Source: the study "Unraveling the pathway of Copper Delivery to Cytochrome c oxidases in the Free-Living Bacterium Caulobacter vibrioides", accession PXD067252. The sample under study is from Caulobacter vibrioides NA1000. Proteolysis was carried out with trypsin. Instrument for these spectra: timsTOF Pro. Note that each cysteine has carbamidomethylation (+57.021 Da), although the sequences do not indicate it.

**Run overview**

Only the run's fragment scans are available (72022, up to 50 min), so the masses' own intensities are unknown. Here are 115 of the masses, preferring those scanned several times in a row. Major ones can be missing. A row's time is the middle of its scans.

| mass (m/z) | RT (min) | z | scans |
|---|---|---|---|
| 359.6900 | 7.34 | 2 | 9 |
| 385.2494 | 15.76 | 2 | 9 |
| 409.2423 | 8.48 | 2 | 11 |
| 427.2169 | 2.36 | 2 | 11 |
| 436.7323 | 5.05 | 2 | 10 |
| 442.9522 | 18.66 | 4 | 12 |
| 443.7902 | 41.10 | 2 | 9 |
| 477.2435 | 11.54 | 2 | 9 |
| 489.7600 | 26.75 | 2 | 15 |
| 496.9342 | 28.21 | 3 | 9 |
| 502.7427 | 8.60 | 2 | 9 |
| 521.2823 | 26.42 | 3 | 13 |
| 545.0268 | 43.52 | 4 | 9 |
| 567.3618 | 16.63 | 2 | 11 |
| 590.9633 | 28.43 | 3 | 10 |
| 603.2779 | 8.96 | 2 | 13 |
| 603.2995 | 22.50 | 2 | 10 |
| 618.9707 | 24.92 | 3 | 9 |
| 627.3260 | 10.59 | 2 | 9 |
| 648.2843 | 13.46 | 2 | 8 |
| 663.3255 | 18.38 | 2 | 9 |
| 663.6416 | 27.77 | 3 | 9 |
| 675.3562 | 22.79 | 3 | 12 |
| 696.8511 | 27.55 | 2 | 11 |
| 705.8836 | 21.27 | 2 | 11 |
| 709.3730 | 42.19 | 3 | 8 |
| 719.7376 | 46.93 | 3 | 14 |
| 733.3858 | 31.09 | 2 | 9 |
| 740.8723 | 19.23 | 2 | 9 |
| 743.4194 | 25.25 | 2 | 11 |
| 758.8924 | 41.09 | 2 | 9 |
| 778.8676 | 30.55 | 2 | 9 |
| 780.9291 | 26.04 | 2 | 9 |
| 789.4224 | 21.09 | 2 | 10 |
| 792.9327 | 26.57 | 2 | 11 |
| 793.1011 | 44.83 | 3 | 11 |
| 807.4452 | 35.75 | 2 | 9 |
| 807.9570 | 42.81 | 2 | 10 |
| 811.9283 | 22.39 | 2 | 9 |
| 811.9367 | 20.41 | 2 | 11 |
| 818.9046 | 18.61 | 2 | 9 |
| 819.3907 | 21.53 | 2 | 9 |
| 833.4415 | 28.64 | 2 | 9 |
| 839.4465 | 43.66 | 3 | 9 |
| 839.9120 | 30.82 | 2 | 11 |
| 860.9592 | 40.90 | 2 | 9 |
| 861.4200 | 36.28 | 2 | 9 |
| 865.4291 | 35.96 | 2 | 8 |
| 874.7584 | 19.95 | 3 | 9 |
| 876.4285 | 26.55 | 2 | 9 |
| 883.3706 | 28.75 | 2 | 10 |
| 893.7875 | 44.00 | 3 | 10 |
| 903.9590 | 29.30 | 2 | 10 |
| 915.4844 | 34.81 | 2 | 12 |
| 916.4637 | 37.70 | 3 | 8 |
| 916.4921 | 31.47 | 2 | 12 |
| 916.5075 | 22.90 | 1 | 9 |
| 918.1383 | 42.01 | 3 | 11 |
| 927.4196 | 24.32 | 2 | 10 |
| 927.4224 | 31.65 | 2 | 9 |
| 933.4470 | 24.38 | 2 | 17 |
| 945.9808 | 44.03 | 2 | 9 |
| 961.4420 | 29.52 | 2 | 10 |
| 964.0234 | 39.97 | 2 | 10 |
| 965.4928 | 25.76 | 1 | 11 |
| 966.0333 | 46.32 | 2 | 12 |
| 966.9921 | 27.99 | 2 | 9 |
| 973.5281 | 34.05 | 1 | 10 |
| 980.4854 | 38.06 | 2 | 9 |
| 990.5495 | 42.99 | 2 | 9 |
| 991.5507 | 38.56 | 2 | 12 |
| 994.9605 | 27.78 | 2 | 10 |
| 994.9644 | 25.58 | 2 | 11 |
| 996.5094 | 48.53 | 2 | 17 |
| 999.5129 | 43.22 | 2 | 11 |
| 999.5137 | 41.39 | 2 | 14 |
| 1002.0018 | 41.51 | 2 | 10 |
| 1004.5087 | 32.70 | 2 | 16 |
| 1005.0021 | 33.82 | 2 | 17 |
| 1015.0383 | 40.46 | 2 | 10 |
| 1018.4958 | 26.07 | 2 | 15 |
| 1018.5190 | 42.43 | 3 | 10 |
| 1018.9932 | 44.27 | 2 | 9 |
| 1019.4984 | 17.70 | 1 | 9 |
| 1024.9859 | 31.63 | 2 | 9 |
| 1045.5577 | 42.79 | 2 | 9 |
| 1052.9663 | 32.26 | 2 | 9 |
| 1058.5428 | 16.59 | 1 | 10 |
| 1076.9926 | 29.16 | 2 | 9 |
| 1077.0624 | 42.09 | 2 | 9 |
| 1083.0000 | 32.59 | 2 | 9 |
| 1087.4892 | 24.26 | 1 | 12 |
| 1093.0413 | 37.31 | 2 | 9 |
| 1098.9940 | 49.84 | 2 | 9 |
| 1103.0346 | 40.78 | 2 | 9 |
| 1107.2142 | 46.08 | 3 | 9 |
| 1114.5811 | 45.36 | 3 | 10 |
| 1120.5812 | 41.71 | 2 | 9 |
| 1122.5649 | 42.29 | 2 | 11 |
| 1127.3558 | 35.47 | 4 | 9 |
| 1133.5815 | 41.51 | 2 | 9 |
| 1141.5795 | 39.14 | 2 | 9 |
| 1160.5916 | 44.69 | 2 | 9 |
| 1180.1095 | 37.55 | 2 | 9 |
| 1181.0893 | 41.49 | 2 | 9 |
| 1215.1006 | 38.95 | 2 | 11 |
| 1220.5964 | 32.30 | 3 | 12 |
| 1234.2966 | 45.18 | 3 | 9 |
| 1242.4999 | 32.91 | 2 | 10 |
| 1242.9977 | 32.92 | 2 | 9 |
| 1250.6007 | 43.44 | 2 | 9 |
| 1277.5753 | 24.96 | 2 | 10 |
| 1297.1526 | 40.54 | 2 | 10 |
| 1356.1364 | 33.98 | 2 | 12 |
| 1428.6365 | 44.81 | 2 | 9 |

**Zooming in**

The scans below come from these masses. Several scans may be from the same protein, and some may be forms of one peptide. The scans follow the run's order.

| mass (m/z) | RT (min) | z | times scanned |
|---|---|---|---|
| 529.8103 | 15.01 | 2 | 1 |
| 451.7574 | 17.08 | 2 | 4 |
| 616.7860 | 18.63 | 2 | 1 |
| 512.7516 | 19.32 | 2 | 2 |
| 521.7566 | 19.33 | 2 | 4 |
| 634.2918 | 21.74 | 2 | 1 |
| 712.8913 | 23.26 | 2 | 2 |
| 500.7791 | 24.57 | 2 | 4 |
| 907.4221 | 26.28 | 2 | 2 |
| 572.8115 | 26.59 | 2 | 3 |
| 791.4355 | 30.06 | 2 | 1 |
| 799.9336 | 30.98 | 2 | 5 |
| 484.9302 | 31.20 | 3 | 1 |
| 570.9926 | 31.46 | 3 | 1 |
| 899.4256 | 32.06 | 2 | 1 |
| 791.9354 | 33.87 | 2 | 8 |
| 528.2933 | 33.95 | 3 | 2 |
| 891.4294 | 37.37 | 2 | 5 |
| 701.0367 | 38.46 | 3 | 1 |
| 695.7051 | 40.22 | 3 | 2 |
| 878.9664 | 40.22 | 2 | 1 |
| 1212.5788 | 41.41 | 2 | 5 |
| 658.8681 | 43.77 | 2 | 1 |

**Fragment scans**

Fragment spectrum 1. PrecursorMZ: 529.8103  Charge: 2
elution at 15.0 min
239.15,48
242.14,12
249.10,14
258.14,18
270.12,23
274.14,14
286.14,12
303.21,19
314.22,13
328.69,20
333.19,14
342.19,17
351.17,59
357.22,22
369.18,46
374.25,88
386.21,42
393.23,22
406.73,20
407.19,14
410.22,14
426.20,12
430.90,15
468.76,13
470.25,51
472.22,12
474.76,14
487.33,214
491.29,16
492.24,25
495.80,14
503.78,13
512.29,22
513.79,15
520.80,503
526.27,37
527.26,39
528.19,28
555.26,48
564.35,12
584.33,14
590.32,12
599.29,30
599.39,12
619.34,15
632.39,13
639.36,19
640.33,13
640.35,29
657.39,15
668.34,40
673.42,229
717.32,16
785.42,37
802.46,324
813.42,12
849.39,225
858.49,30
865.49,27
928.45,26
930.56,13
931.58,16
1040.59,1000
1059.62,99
Leading candidate: QKEWIAKR - near certain, 99%
From: M16 family peptidase (CCNA_02661, A0A0H3CB39)
Annotated peaks: y2 +KR = 303.21 | y3 +A = 374.25 | y4 +I = 487.33 | y5 +W = 673.42 | y6 +E = 802.46 | y7 +K = 930.56 | b3 +QKE = 386.21 | y3-NH3 = 357.22 | y5-NH3++ = 328.69 | y6-NH3 = 785.42 | y6-NH3++ = 393.23 | b2-H2O = 239.15 | b3-NH3 = 369.18 | b4-NH3 = 555.26 | b5-NH3 = 668.34 | precursor-H2O++ = 520.80

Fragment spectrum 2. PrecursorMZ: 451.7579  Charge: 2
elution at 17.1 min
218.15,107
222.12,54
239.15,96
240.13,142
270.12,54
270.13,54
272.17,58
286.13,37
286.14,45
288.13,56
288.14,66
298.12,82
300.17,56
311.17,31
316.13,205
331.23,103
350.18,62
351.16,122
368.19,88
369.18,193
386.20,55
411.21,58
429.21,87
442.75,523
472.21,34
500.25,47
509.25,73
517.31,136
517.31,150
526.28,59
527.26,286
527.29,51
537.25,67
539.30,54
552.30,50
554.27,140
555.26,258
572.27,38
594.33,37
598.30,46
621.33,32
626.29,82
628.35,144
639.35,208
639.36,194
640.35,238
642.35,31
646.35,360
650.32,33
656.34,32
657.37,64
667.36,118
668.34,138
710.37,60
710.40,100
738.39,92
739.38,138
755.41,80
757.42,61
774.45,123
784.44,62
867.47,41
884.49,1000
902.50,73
Against scan 1, this peptide measures about 156.10 Da lighter. Recurring here: that scan's b3. Moved by the same mass: scan 1's y3 to 218.15 (y2 here), y4 to 331.23 (y3 here), y5 to 517.31 (y4 here), y6 to 646.35 (y5 here), y7 to 774.45 (y6 here).
Leading candidate: QKEWIAK - near certain, 99%
From: M16 family peptidase (CCNA_02661, A0A0H3CB39)
Annotated peaks: y2 +AK = 218.15 | y3 +I = 331.23 | y4 +W = 517.31 | y5 +E = 646.35 | y6 +K = 774.45 | b3 +QKE = 386.20 | b4 +W = 572.27 | y5-H2O = 628.35 | y6-NH3 = 757.42 | b2-H2O = 239.15 | b2-NH3 = 240.13 | b3-H2O = 368.19 | b3-NH3 = 369.18 | b4-H2O = 554.27 | b4-NH3 = 555.26 | b5-H2O = 667.36 | b5-NH3 = 668.34 | b6-H2O = 738.39 | b6-NH3 = 739.38 | precursor-H2O++ = 442.75 | precursor = 902.50 | internal WI-CO = 272.17 | internal EW-CO = 288.13 | internal EW-H2O = 298.12 | internal WI = 300.17 | internal EW = 316.13 | internal EWI = 429.21 | internal EWIA = 500.25

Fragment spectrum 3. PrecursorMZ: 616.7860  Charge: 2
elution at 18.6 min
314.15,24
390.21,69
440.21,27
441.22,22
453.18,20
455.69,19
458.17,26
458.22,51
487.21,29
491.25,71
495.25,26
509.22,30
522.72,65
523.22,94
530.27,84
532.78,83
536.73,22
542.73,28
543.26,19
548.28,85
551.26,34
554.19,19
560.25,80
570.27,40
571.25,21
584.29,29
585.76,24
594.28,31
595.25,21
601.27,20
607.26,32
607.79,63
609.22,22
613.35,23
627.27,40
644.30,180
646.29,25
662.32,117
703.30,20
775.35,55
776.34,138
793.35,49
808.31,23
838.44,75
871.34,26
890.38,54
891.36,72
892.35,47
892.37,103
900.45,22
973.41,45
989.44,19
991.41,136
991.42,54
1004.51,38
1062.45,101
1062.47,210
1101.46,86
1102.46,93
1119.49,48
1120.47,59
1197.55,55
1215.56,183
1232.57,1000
Leading candidate: LGATD(-h2o)MNGTTNR - likely, 75%; else LGAT(-h2o)DMNGTTNR - long shot, 10%; else anything else - long shot, 15%
Too few site-determining ions to place the modification firmly.
From: M16 family peptidase (CCNA_02661, A0A0H3CB39)
Annotated peaks (first sequence): y3 +TNR = 390.21 | y4 +T = 491.25 | y5 +G = 548.28 | y6 +N = 662.32 | y7 +M = 793.35 | y8 +D(-h2o) = 890.38 | y9 +T = 991.42 | y10 +A = 1062.47 | y11 +G = 1119.49 | y11++ = 560.25 | b5 = 440.21 | b6 +M = 571.25 | y5-H2O = 530.27 | y7-H2O = 775.35 | y7-NH3 = 776.34 | y9-H2O = 973.41 | y9-H2O++ = 487.21 | y10-H2O++ = 522.72 | y10-NH3++ = 523.22 | y11-H2O = 1101.46 | y11-NH3 = 1102.46 | a6 = 543.26 | precursor-H2O++ = 607.79 | precursor = 1232.57

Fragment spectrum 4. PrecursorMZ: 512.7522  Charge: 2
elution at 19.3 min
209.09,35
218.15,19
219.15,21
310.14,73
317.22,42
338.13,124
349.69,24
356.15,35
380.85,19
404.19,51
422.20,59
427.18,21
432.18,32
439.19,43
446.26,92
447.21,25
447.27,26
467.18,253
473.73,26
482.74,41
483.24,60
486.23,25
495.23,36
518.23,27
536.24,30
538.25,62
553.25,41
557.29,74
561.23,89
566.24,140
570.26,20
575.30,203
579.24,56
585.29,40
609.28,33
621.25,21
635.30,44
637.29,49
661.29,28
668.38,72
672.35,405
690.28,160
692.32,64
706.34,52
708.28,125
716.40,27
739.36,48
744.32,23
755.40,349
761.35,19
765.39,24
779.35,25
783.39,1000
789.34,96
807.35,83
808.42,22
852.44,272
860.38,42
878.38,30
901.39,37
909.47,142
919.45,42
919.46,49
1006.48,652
Leading candidate: DGPT(-h2o)PEEVAK - very likely, 90%
From: M16 family peptidase (CCNA_02661, A0A0H3CB39)
Annotated peaks: y2 +AK = 218.15 | y3 +V = 317.22 | y4 +E = 446.26 | y5 +E = 575.30 | y6 +P = 672.35 | y7 +T(-h2o) = 755.40 | y8 +P = 852.44 | y9 +G = 909.47 | b6 = 579.24 | b7 +E = 708.28 | b8 +V = 807.35 | b9 +A = 878.38 | y5-H2O = 557.29 | b5-H2O = 432.18 | b6-H2O = 561.23 | b7-H2O = 690.28 | b8-H2O = 789.34 | b9-H2O = 860.38 | a8 = 779.35 | internal T(-h2o)PE = 310.14 | internal PT(-h2o)PEEV = 635.30

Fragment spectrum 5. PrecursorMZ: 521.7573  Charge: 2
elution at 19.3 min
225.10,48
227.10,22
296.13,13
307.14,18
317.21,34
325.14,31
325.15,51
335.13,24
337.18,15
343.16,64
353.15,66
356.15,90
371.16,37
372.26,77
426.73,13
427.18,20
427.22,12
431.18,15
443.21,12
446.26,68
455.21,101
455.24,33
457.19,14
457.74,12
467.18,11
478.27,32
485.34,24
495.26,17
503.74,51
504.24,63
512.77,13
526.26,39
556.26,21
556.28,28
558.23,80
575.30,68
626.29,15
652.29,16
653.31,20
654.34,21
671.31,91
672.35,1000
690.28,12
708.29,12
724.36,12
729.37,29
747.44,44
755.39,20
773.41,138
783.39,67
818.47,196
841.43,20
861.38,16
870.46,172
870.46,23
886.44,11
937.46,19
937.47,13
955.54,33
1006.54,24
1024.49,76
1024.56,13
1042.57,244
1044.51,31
Relative to scan 4, this peptide measures about 18.01 Da heavier. The peaks in common include scan 4's y3, y4, y5 and y6. Shifted by that mass: that scan's y7 to 773.41, y8 to 870.46.
Leading candidate: DGPTPEEVAK - near certain, 99%
From: M16 family peptidase (CCNA_02661, A0A0H3CB39)
Annotated peaks: y3 +VAK = 317.21 | y4 +E = 446.26 | y5 +E = 575.30 | y6 +P = 672.35 | y7 +T = 773.41 | y8 +P = 870.46 | b4 = 371.16 | y6-H2O = 654.34 | y7-H2O = 755.39 | y8-H2O++ = 426.73 | y8-NH3++ = 427.22 | y9-H2O++ = 455.24 | b4-H2O = 353.15 | b7-H2O = 708.29 | a4 = 343.16 | internal PE = 227.10 | internal PEEV = 455.21 | internal TPEE = 457.19
Probable co-eluting peptide: SHAFDLPKK [z=2] - b2 = 225.10 | b3 = 296.13 | y3 = 372.26 | b4 = 443.21 | y4 = 485.34 | b5 = 558.23 | b6 = 671.31 | y6 = 747.44 | y7 = 818.47 | y8 = 955.54

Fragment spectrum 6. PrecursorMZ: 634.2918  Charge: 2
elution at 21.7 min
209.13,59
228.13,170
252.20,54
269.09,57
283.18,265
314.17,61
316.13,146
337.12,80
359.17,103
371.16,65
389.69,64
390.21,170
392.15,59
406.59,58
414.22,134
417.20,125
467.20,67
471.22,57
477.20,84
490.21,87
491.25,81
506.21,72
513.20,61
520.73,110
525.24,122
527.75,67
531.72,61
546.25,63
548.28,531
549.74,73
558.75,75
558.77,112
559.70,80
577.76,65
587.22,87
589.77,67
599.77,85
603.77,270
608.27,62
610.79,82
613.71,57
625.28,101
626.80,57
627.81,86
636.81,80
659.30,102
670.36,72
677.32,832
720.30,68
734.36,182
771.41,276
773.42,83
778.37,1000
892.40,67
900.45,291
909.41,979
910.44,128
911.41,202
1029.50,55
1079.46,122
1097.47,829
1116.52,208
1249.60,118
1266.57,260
Leading candidate: AVGMMTEGTTNR - near certain, 99%
From: M16 family peptidase (CCNA_02661, A0A0H3CB39)
Annotated peaks: y3 +TNR = 390.21 | y4 +T = 491.25 | y5 +G = 548.28 | y6 +E = 677.32 | y7 +T = 778.37 | y7++ = 389.69 | y8 +M = 909.41 | y9++ +M = 520.73 | y10 +G = 1097.47 | b3 +AVG = 228.13 | b4 +M = 359.17 | b5 +M = 490.21 | b7 +TE = 720.30 | y8-NH3 = 892.40 | y10-H2O = 1079.46 | y11-H2O++ = 589.77 | precursor-H2O++ = 625.28

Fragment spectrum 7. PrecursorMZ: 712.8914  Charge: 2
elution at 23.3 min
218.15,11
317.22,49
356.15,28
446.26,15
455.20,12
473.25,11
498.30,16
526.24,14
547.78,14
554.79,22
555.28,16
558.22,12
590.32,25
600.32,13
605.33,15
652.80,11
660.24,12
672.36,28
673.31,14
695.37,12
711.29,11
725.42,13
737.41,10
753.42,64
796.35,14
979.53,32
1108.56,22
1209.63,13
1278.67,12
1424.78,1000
Relative to scan 5, this peptide measures about 382.27 Da heavier. The peaks in common include scan 5's y3, y4 and y6. Moved by the same mass: scan 5's b4 to 753.42 (b7 here).
Leading candidate: LLRDGPTPEEVAK - near certain, 99%
From: M16 family peptidase (CCNA_02661, A0A0H3CB39)
Annotated peaks: y2 +AK = 218.15 | y3 +V = 317.22 | y4 +E = 446.26 | y6 +PE = 672.36 | b4 = 498.30 | b7 +GPT = 753.42 | b9 +PE = 979.53 | b10 +E = 1108.56 | b10++ = 554.79 | b12 +VA = 1278.67 | precursor = 1424.78

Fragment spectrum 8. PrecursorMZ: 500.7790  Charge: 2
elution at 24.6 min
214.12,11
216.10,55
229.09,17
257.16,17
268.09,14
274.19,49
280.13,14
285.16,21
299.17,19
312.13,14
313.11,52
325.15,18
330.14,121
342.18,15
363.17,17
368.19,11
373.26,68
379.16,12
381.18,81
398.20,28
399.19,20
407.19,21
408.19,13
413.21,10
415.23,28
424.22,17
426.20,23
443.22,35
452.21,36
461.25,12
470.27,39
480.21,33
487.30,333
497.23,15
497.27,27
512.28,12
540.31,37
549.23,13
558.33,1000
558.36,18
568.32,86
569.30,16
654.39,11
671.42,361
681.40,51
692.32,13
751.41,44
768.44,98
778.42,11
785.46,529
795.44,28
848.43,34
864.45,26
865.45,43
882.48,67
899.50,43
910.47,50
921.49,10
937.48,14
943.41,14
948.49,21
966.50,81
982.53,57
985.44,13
Leading candidate: TNNLANVVR - near certain, 99%
From: M16 family peptidase (CCNA_02661, A0A0H3CB39)
Annotated peaks: y2 +VR = 274.19 | y3 +V = 373.26 | y4 +N = 487.30 | y5 +A = 558.33 | y6 +L = 671.42 | y7 +N = 785.46 | y8 +N = 899.50 | b2 +TN = 216.10 | b3 +N = 330.14 | b4 +L = 443.22 | y2-NH3 = 257.16 | y4-NH3 = 470.27 | y6-NH3 = 654.39 | y7-NH3 = 768.44 | y8-NH3 = 882.48 | b3-H2O = 312.13 | b3-NH3 = 313.11 | b4-NH3 = 426.20 | b5-NH3 = 497.23 | a4 = 415.23 | internal ANV = 285.16 | internal NLA = 299.17 | internal NNL = 342.18 | internal NNLA = 413.21

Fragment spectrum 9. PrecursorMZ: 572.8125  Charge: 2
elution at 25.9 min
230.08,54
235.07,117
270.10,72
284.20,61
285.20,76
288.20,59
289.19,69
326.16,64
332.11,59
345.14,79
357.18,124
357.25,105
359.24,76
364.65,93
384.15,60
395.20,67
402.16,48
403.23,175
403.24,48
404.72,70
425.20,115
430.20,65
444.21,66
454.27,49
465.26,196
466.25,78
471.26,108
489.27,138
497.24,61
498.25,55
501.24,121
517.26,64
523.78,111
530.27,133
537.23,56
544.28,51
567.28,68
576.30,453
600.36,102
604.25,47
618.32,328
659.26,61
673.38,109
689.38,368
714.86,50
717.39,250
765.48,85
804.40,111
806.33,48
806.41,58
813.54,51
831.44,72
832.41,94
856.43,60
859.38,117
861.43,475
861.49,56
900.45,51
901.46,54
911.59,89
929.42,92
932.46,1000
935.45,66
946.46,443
Leading candidate: VLAGDISAAEAK - near certain, 99%
From: M16 family peptidase (CCNA_02661, A0A0H3CB39)
Annotated peaks: y5 = 489.27 | y6 +S = 576.30 | y7 +I = 689.38 | y9 +GD = 861.43 | y10 +A = 932.46 | b3 +VLA = 284.20 | y5-H2O = 471.26 | internal LAGD = 357.18

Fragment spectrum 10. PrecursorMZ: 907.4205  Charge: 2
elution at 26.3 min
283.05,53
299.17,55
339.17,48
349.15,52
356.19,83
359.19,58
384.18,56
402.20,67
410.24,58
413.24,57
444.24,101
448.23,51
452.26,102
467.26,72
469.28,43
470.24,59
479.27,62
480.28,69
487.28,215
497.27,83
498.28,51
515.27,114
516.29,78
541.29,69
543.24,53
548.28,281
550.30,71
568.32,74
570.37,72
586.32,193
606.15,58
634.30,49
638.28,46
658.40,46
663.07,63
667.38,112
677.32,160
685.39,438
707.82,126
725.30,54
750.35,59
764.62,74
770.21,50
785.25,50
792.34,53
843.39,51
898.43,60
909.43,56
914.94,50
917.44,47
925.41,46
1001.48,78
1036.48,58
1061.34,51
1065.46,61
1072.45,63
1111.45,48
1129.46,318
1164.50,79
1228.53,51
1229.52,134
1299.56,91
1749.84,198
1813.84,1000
Compared with scan 6, this peptide measures about 546.26 Da heavier. Shared peaks include that scan's y5 and y6. Moved by the same mass: that scan's b5 to 1036.48 (b11 here).
Leading candidate: AGVSSLAVGM(ox)M(ox)TEGTTNR - near certain, 99%
From: M16 family peptidase (CCNA_02661, A0A0H3CB39)
Annotated peaks: y5 = 548.28 | y6 +E = 677.32 | y8 +M(ox)T = 925.41 | y9 +M(ox) = 1072.45 | y10 +G = 1129.46 | y11 +V = 1228.53 | y12 +A = 1299.56 | y14++ +SL = 750.35 | y16++ +VS = 843.39 | b5 = 402.20 | b6 +L = 515.27 | b7 +A = 586.32 | b8 +V = 685.39 | b11 +GM(ox)M(ox) = 1036.48 | y10-CH4SO = 1065.46 | y10-H2O = 1111.45 | b5-H2O = 384.18 | b6-H2O = 497.27 | b8-H2O = 667.38 | precursor-H2O++ = 898.43 | precursor = 1813.84 | internal SSLA = 359.19

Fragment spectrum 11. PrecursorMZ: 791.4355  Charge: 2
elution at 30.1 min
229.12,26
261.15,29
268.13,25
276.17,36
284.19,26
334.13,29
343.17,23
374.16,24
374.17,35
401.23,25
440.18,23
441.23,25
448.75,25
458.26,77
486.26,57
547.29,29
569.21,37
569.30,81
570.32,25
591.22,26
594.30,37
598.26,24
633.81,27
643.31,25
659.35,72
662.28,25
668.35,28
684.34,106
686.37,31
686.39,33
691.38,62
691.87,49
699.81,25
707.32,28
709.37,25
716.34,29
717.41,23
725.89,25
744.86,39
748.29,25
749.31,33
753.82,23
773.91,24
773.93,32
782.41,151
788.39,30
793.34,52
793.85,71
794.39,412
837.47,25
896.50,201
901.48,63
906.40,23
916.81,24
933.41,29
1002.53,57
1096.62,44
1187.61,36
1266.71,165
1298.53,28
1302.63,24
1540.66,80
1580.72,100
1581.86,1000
Leading candidate: LSN(deam)GLTVIVHEDRK - likely, 70%; else anything else - long shot, 30%
From: M16 family peptidase (CCNA_02661, A0A0H3CB39), if the peptide is right
Annotated peaks: y4 = 547.29 | y5 +H = 684.34 | y7 +IV = 896.50 | y7++ = 448.75 | y9 +TV = 1096.62 | y11 +GL = 1266.71 | y12++ +N(deam) = 691.38 | b5 = 486.26 | b7 +TV = 686.37 | y13-H2O++ = 725.89 | b6-H2O = 569.30 | b7-H2O = 668.35 | b13-H2O++ = 709.37 | a5 = 458.26 | precursor-H2O++ = 782.41 | precursor = 1581.86

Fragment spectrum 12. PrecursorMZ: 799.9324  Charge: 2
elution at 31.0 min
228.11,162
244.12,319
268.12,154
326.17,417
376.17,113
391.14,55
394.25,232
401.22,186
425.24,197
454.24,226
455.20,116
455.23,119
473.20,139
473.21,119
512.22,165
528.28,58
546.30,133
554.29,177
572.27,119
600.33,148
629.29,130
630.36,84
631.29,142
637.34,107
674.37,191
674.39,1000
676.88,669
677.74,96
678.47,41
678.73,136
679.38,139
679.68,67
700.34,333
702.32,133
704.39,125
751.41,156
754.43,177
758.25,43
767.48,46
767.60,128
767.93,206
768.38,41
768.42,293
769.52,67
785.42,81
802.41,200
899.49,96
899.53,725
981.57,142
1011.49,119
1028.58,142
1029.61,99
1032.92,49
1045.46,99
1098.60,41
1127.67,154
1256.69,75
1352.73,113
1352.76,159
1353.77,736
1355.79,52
Leading candidate: VM(ox)PEVGAPKPPSFVK - very likely, 90%
From: M16 family peptidase (CCNA_02661, A0A0H3CB39)
Annotated peaks: y6 = 674.39 | y8 +PK = 899.53 | y13 = 1352.76 | y13++ = 676.88 | b4 = 473.21 | b5 +V = 572.27 | b6 +G = 629.29 | b7 +A = 700.34 | b4-H2O = 455.20 | b9-H2O++ = 454.24 | precursor-CH4SO++ = 767.93 | internal PPSFV = 528.28

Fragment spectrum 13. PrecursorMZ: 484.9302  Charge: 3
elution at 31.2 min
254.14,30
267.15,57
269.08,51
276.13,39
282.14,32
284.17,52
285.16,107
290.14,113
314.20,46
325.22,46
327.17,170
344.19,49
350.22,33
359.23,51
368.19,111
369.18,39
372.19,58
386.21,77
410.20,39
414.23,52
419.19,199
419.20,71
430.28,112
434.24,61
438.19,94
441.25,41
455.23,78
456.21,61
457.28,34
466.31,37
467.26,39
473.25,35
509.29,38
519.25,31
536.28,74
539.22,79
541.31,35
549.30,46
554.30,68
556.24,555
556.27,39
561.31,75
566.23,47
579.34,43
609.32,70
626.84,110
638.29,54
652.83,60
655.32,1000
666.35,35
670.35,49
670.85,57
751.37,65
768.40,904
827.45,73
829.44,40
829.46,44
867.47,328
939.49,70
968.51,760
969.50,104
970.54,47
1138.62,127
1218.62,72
Leading candidate: LSNGLTVIVHEDR - near certain, 99%
From: M16 family peptidase (CCNA_02661, A0A0H3CB39)
Annotated peaks: y2 +DR = 290.14 | y3 +E = 419.19 | y4 +H = 556.24 | y5 +V = 655.32 | y6 +I = 768.40 | y7 +V = 867.47 | y7++ = 434.24 | y8 +T = 968.51 | y9++ +L = 541.31 | y10 +G = 1138.62 | y11++ +N = 626.84 | y12++ +S = 670.35 | b4 = 372.19 | y4-NH3 = 539.22 | y5-NH3 = 638.29 | y6-NH3 = 751.37 | b5-H2O = 467.26 | b10-NH3++ = 509.29 | a4 = 344.19 | internal NGL = 285.16 | internal IVH = 350.22

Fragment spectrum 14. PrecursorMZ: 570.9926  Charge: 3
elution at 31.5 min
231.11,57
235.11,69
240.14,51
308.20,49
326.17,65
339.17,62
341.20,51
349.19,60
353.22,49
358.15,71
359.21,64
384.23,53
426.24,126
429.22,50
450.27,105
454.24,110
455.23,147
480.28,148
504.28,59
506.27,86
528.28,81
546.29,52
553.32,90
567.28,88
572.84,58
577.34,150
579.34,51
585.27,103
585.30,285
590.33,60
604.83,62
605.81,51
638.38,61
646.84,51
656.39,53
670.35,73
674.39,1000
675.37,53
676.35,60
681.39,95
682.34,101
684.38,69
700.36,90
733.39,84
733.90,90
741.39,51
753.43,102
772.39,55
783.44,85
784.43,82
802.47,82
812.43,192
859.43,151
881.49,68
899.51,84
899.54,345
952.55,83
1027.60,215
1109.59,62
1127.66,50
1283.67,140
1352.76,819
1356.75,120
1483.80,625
Relative to scan 12, this peptide measures about 112.11 Da heavier. The peaks in common include scan 12's y6, y8 and y13. Moved by the same mass: scan 12's b5 to 684.38 (b6 here), b6 to 741.39 (b7 here), b7 to 812.43 (b8 here).
Leading candidate: KVMPEVGAPKPPSFVK - near certain, 99%
From: M16 family peptidase (CCNA_02661, A0A0H3CB39)
Annotated peaks: y4 = 480.28 | y5 +P = 577.34 | y6 +P = 674.39 | y7 +K = 802.47 | y8 +P = 899.54 | y8++ = 450.27 | y10 +GA = 1027.60 | y13 +PEV = 1352.76 | y14 +M = 1483.80 | b3 +KVM = 359.21 | b5 +PE = 585.30 | b6 +V = 684.38 | b7 +G = 741.39 | b8 +A = 812.43 | b14++ = 733.39 | y6-H2O = 656.39 | y9-H2O = 952.55 | y14-NH3++ = 733.90 | y15-NH3++ = 783.44 | b3-H2O = 341.20 | internal VM = 231.11 | internal SF = 235.11 | internal PPSFV = 528.28

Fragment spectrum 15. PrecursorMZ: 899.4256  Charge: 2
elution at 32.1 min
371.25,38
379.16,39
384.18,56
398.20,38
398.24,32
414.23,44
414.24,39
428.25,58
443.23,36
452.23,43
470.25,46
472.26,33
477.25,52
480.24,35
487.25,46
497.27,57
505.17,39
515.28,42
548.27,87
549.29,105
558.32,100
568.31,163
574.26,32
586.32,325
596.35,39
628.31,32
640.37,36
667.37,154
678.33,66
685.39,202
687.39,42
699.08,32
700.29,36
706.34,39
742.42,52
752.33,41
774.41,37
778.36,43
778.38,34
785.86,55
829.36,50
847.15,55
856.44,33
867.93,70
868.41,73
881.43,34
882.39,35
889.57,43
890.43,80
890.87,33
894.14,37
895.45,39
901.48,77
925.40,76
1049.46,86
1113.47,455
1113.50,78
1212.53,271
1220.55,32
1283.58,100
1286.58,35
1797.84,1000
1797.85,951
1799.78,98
Relative to scan 10, this peptide measures about 15.99 Da lighter. Recurring here: scan 10's b6, b7, b8, y5 and y8. Shifted by that mass: scan 10's y10 to 1113.47, y11 to 1212.53, y12 to 1283.58.
Leading candidate: AGVSSLAVGMM(ox)TEGTTNR - very likely, 85%; else anything else - long shot, 15%
From: M16 family peptidase (CCNA_02661, A0A0H3CB39)
Annotated peaks: y5 = 548.27 | y7 +TE = 778.36 | y8 +M(ox) = 925.40 | y10 +GM = 1113.47 | y11 +V = 1212.53 | y12 +A = 1283.58 | y15++ +SSL = 785.86 | b6 = 515.28 | b7 +A = 586.32 | b8 +V = 685.39 | b9 +G = 742.42 | y10-CH4SO = 1049.46 | b5-H2O = 384.18 | b6-H2O = 497.27 | b7-H2O = 568.31 | b8-H2O = 667.37 | a7 = 558.32 | precursor-H2O++ = 890.43 | precursor = 1797.84

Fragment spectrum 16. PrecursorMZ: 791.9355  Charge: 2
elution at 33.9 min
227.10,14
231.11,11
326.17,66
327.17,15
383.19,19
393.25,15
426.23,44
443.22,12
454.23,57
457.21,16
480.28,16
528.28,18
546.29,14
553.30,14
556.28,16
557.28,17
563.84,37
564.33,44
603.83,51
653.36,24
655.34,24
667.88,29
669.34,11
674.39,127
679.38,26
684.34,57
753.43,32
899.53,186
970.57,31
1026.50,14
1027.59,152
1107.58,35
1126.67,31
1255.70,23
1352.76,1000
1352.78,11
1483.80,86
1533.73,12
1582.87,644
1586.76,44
Relative to scan 12, the neutral mass is about 15.99 Da lighter. The peaks in common include that scan's y6, y8 and y13. Shifted by that mass: that scan's b4 to 457.21, b5 to 556.28, b7 to 684.34.
Leading candidate: VMPEVGAPKPPSFVK - near certain, 99%
From: M16 family peptidase (CCNA_02661, A0A0H3CB39)
Annotated peaks: y3 +FVK = 393.25 | y4 +S = 480.28 | y6 +PP = 674.39 | y8 +PK = 899.53 | y9 +A = 970.57 | y10 +G = 1027.59 | y11 +V = 1126.67 | y11++ = 563.84 | y12 +E = 1255.70 | y13 +P = 1352.76 | y14 +M = 1483.80 | b2 +VM = 231.11 | b4 +PE = 457.21 | b5 +V = 556.28 | b7 +GA = 684.34 | b13++ = 669.34 | y13-H2O++ = 667.88 | precursor = 1582.87 | internal PE = 227.10 | internal PEV = 326.17 | internal PEVG = 383.19 | internal PEVGA = 454.23 | internal PPSFV = 528.28

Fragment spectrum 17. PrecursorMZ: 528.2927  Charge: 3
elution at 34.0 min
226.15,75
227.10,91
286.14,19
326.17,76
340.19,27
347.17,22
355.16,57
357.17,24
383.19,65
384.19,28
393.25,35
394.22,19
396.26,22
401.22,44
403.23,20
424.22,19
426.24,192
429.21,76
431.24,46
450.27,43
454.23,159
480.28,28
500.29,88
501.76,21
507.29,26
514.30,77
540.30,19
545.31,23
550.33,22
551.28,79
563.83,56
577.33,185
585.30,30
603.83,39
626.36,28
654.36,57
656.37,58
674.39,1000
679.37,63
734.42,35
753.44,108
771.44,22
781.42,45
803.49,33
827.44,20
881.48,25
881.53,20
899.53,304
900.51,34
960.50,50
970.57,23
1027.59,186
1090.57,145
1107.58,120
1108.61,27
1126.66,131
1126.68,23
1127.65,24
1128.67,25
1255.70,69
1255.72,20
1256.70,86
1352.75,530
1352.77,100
The same neutral mass as scan 16, in a different charge state and at about the same time. The peaks in common include that scan's y6, y8, y9, y10, y11, y11++, y12 and y13.
Leading candidate: VMPEVGAPKPPSFVK - near certain, 99%
From: M16 family peptidase (CCNA_02661, A0A0H3CB39)
Annotated peaks: y3 +FVK = 393.25 | y4 +S = 480.28 | y5 +P = 577.33 | y6 +P = 674.39 | y8 +PK = 899.53 | y8++ = 450.27 | y9 +A = 970.57 | y10 +G = 1027.59 | y10++ = 514.30 | y11 +V = 1126.66 | y11++ = 563.83 | y12 +E = 1255.70 | y13 +P = 1352.75 | y6-H2O = 656.37 | y8-H2O = 881.53 | internal PK = 226.15 | internal EVG = 286.14 | internal PEV = 326.17 | internal PEVG = 383.19 | internal PPSF = 429.21 | internal PEVGA = 454.23 | internal PKPPS = 507.29 | internal PEVGAP = 551.28 | internal PKPPSF = 654.36 | y12 M+1 = 1256.70

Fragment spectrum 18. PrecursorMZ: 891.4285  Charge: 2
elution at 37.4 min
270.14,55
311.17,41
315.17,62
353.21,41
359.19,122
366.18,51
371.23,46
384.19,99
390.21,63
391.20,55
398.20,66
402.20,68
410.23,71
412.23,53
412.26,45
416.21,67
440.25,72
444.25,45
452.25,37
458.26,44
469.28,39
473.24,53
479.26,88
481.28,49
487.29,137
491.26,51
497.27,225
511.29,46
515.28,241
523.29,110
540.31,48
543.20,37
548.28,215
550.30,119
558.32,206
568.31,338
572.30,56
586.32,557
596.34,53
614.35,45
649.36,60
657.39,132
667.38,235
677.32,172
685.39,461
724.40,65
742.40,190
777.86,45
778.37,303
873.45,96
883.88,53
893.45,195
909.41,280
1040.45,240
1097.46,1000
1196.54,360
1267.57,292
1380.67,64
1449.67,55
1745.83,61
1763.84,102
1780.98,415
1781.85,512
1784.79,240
Compared with scan 15, the neutral mass is about 15.99 Da lighter. The peaks in common include that scan's b6, b7, b8, y5 and y7. Moved by the same mass, divided by the ion's charge: scan 15's y8 to 909.41, y10 to 1097.46, y11 to 1196.54, y12 to 1267.57, y15++ to 777.86.
Leading candidate: AGVSSLAVGMMTEGTTNR - near certain, 99%
From: M16 family peptidase (CCNA_02661, A0A0H3CB39)
Annotated peaks: y3 +TNR = 390.21 | y4 +T = 491.26 | y5 +G = 548.28 | y6 +E = 677.32 | y7 +T = 778.37 | y8 +M = 909.41 | y9 +M = 1040.45 | y10 +G = 1097.46 | y11 +V = 1196.54 | y12 +A = 1267.57 | y13 +L = 1380.67 | y15++ +SS = 777.86 | b4 = 315.17 | b5 +S = 402.20 | b6 +L = 515.28 | b7 +A = 586.32 | b8 +V = 685.39 | b9 +G = 742.40 | b10 +M = 873.45 | y14-H2O = 1449.67 | b5-H2O = 384.19 | b6-H2O = 497.27 | b7-H2O = 568.31 | b8-H2O = 667.38 | b9-H2O = 724.40 | a6 = 487.29 | a7 = 558.32 | a8 = 657.39 | precursor = 1781.85 | internal SSLA = 359.19

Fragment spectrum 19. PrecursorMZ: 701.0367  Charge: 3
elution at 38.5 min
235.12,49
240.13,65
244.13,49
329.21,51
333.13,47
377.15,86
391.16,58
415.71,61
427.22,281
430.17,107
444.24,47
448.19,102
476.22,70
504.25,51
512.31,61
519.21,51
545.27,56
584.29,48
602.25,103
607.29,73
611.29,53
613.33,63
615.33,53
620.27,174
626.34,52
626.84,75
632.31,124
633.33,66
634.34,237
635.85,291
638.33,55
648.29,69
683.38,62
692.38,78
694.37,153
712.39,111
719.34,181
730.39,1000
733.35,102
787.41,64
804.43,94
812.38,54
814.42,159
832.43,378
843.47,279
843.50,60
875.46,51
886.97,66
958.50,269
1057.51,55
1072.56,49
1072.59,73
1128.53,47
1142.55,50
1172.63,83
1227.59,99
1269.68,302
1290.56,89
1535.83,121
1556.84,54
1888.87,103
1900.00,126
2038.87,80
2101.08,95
Leading candidate: VTGAM(ox)ATALPTIDIPHTTFK - very likely, 90%
From: M16 family peptidase (CCNA_02661, A0A0H3CB39)
Annotated peaks: y5 = 633.33 | y6 +P = 730.39 | y7 +I = 843.47 | y8 +D = 958.50 | y10 +TI = 1172.63 | y11 +P = 1269.68 | y16++ = 886.97 | b5 = 476.22 | b8 +ATA = 719.34 | b9 +L = 832.43 | y5-H2O = 615.33 | y11-H2O++ = 626.34 | y11-NH3++ = 626.84 | y12-NH3++ = 683.38 | b3-H2O = 240.13 | b9-H2O = 814.42 | a9 = 804.43 | internal PH = 235.12 | internal ATA = 244.13 | internal TGAM(ox) = 377.15 | internal PTID = 427.22

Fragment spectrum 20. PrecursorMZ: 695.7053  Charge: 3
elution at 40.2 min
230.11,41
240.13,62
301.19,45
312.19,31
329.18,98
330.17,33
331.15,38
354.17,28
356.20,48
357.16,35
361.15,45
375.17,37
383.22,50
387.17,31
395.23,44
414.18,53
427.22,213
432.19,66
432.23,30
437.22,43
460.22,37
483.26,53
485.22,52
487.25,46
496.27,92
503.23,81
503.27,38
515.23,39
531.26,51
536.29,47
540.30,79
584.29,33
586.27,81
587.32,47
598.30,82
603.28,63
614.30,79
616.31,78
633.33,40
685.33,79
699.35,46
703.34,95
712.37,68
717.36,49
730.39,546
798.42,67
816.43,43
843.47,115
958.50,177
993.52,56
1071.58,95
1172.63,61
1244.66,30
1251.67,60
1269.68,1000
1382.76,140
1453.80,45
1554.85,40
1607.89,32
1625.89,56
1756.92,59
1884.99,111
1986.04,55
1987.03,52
Compared with scan 19, this peptide measures about 15.99 Da lighter. Shared peaks include scan 19's y5, y6, y7, y8, y10 and y11. Moved by the same mass: scan 19's b5 to 460.22, b8 to 703.34, b9 to 816.43.
Leading candidate: VTGAMATALPTIDIPHTTFK - near certain, 99%
From: M16 family peptidase (CCNA_02661, A0A0H3CB39)
Annotated peaks: y3 +TFK = 395.23 | y4 +T = 496.27 | y5 +H = 633.33 | y6 +P = 730.39 | y7 +I = 843.47 | y8 +D = 958.50 | y9 +I = 1071.58 | y9++ = 536.29 | y10 +T = 1172.63 | y11 +P = 1269.68 | y12 +L = 1382.76 | y13 +A = 1453.80 | y14 +T = 1554.85 | y15 +A = 1625.89 | y16 +M = 1756.92 | y18 +GA = 1884.99 | y19 +T = 1986.04 | y19++ = 993.52 | b4 = 329.18 | b5 +M = 460.22 | b6 +A = 531.26 | b8 +TA = 703.34 | b9 +L = 816.43 | y5-NH3 = 616.31 | y6-H2O = 712.37 | y11-H2O = 1251.67 | y15-H2O = 1607.89 | b3-H2O = 240.13 | b7-H2O = 614.30 | b8-H2O = 685.33 | b9-H2O = 798.42 | a4 = 301.19 | a5 = 432.23 | internal TGA = 230.11 | internal LPT = 312.19 | internal TID = 330.17 | internal TGAM = 361.15 | internal AMAT = 375.17 | internal PTID = 427.22 | internal PTIDI = 540.30 | y19 M+1 = 1987.03

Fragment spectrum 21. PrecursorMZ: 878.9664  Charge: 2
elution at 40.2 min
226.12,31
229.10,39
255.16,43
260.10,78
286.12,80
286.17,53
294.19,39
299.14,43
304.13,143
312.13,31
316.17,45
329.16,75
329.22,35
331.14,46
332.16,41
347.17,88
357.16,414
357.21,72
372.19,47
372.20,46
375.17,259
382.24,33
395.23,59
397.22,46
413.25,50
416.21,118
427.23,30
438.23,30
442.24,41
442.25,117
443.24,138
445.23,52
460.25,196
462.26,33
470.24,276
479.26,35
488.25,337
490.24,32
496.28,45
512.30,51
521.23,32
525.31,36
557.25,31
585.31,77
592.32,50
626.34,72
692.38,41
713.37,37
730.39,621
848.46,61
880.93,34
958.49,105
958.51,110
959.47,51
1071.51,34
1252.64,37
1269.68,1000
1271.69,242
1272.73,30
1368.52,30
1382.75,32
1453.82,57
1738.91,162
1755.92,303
Compared with scan 20, this peptide measures about 328.18 Da lighter. Shared peaks include that scan's y3, y4, y6, y8, y11, y12 and y13. Moved by the same mass: scan 20's b8 to 375.17 (b4 here), b9 to 488.25 (b5 here).
Leading candidate: MATALPTIDIPHTTFK - near certain, 99%
From: M16 family peptidase (CCNA_02661, A0A0H3CB39)
Annotated peaks: y3 +TFK = 395.23 | y4 +T = 496.28 | y6 +PH = 730.39 | y8 +DI = 958.51 | y11 +PTI = 1269.68 | y12 +L = 1382.75 | y13 +A = 1453.82 | b3 +MAT = 304.13 | b4 +A = 375.17 | b5 +L = 488.25 | b6 +P = 585.31 | y11-NH3 = 1252.64 | y11-H2O++ = 626.34 | b3-H2O = 286.12 | b4-H2O = 357.16 | b5-H2O = 470.24 | a4 = 347.17 | a5 = 460.25 | internal ATAL = 357.21

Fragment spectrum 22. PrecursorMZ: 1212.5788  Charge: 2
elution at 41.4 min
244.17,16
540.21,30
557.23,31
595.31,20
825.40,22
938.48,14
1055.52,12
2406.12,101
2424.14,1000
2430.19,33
Leading candidate: QGENQPYGQAWNIITESTYPK - very likely, 90%
From: M16 family peptidase (CCNA_02661, A0A0H3CB39)
Annotated peaks: y2 +PK = 244.17 | y5 +STY = 595.31 | y7 +TE = 825.40 | y8 +I = 938.48 | y18++ = 1055.52 | b5 = 557.23 | b5-NH3 = 540.21 | precursor = 2424.14

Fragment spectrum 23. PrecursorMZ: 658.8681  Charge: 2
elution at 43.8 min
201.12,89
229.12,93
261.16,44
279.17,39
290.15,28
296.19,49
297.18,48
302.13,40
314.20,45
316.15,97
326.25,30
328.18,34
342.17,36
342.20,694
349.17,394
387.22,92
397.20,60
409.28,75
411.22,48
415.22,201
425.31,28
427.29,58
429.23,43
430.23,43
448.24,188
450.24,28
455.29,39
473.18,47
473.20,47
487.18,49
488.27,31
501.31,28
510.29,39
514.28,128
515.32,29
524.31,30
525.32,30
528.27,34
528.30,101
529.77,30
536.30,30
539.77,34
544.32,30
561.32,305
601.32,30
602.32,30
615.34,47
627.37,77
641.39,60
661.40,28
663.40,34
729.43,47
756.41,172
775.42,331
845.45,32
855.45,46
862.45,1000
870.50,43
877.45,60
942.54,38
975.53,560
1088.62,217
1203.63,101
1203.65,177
Leading candidate: LDLLSDVLVSDK - near certain, 99%
From: M16 family peptidase (CCNA_02661, A0A0H3CB39)
Annotated peaks: y3 +SDK = 349.17 | y4 +V = 448.24 | y5 +L = 561.32 | y7 +DV = 775.42 | y8 +S = 862.45 | y9 +L = 975.53 | y9++ = 488.27 | y10 +L = 1088.62 | y11 +D = 1203.65 | b2 +LD = 229.12 | b3 +L = 342.20 | b4 +L = 455.29 | b7 +SDV = 756.41 | y4-H2O = 430.23 | y10-NH3++ = 536.30 | b5-H2O = 524.31 | a2 = 201.12 | a4 = 427.29 | internal SDV = 302.13 | internal LSD = 316.15 | internal LSDV = 415.22

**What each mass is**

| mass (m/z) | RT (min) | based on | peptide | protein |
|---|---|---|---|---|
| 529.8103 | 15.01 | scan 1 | QKEWIAKR | M16 family peptidase (A0A0H3CB39) |
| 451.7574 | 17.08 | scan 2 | QKEWIAK | M16 family peptidase (A0A0H3CB39) |
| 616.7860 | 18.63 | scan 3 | LGATD(-h2o)MNGTTNR (site uncertain) | M16 family peptidase (A0A0H3CB39) |
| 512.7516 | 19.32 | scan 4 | DGPT(-h2o)PEEVAK | M16 family peptidase (A0A0H3CB39) |
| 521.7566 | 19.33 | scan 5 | DGPTPEEVAK | M16 family peptidase (A0A0H3CB39) |
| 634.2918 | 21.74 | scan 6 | AVGMMTEGTTNR | M16 family peptidase (A0A0H3CB39) |
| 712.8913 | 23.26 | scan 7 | LLRDGPTPEEVAK | M16 family peptidase (A0A0H3CB39) |
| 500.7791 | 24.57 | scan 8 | TNNLANVVR | M16 family peptidase (A0A0H3CB39) |
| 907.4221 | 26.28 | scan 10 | AGVSSLAVGM(ox)M(ox)TEGTTNR | M16 family peptidase (A0A0H3CB39) |
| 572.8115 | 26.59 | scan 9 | VLAGDISAAEAK | M16 family peptidase (A0A0H3CB39) |
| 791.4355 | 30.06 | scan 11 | LSN(deam)GLTVIVHEDRK (uncertain) | M16 family peptidase (A0A0H3CB39), if the peptide is right |
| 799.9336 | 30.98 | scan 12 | VM(ox)PEVGAPKPPSFVK | M16 family peptidase (A0A0H3CB39) |
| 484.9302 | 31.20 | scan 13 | LSNGLTVIVHEDR | M16 family peptidase (A0A0H3CB39) |
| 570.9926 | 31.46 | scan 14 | KVMPEVGAPKPPSFVK | M16 family peptidase (A0A0H3CB39) |
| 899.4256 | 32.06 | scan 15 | AGVSSLAVGMM(ox)TEGTTNR | M16 family peptidase (A0A0H3CB39) |
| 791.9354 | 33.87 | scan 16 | VMPEVGAPKPPSFVK | M16 family peptidase (A0A0H3CB39) |
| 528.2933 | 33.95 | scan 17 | VMPEVGAPKPPSFVK | M16 family peptidase (A0A0H3CB39) |
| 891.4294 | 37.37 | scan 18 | AGVSSLAVGMMTEGTTNR | M16 family peptidase (A0A0H3CB39) |
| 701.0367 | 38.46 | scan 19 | VTGAM(ox)ATALPTIDIPHTTFK | M16 family peptidase (A0A0H3CB39) |
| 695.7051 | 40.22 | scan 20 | VTGAMATALPTIDIPHTTFK | M16 family peptidase (A0A0H3CB39) |
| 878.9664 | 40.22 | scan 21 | MATALPTIDIPHTTFK | M16 family peptidase (A0A0H3CB39) |
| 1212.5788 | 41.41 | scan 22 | QGENQPYGQAWNIITESTYPK | M16 family peptidase (A0A0H3CB39) |
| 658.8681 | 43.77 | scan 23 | LDLLSDVLVSDK | M16 family peptidase (A0A0H3CB39) |

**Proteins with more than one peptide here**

- Scans 1, 2, 3, 4, 5, 6, 7, 8, 9, 10, 12, 13, 14, 15, 16, 17, 18, 19, 20, 21, 22 and 23: 16 peptides of M16 family peptidase (CCNA_02661, A0A0H3CB39). These scans cover residues 46-78, 129-140, 190-210, 249-260, 279-286, 320-331, 388-400, 403-411, 487-502 and 543-560 of its 935 residues. Scan 11 may belong here too.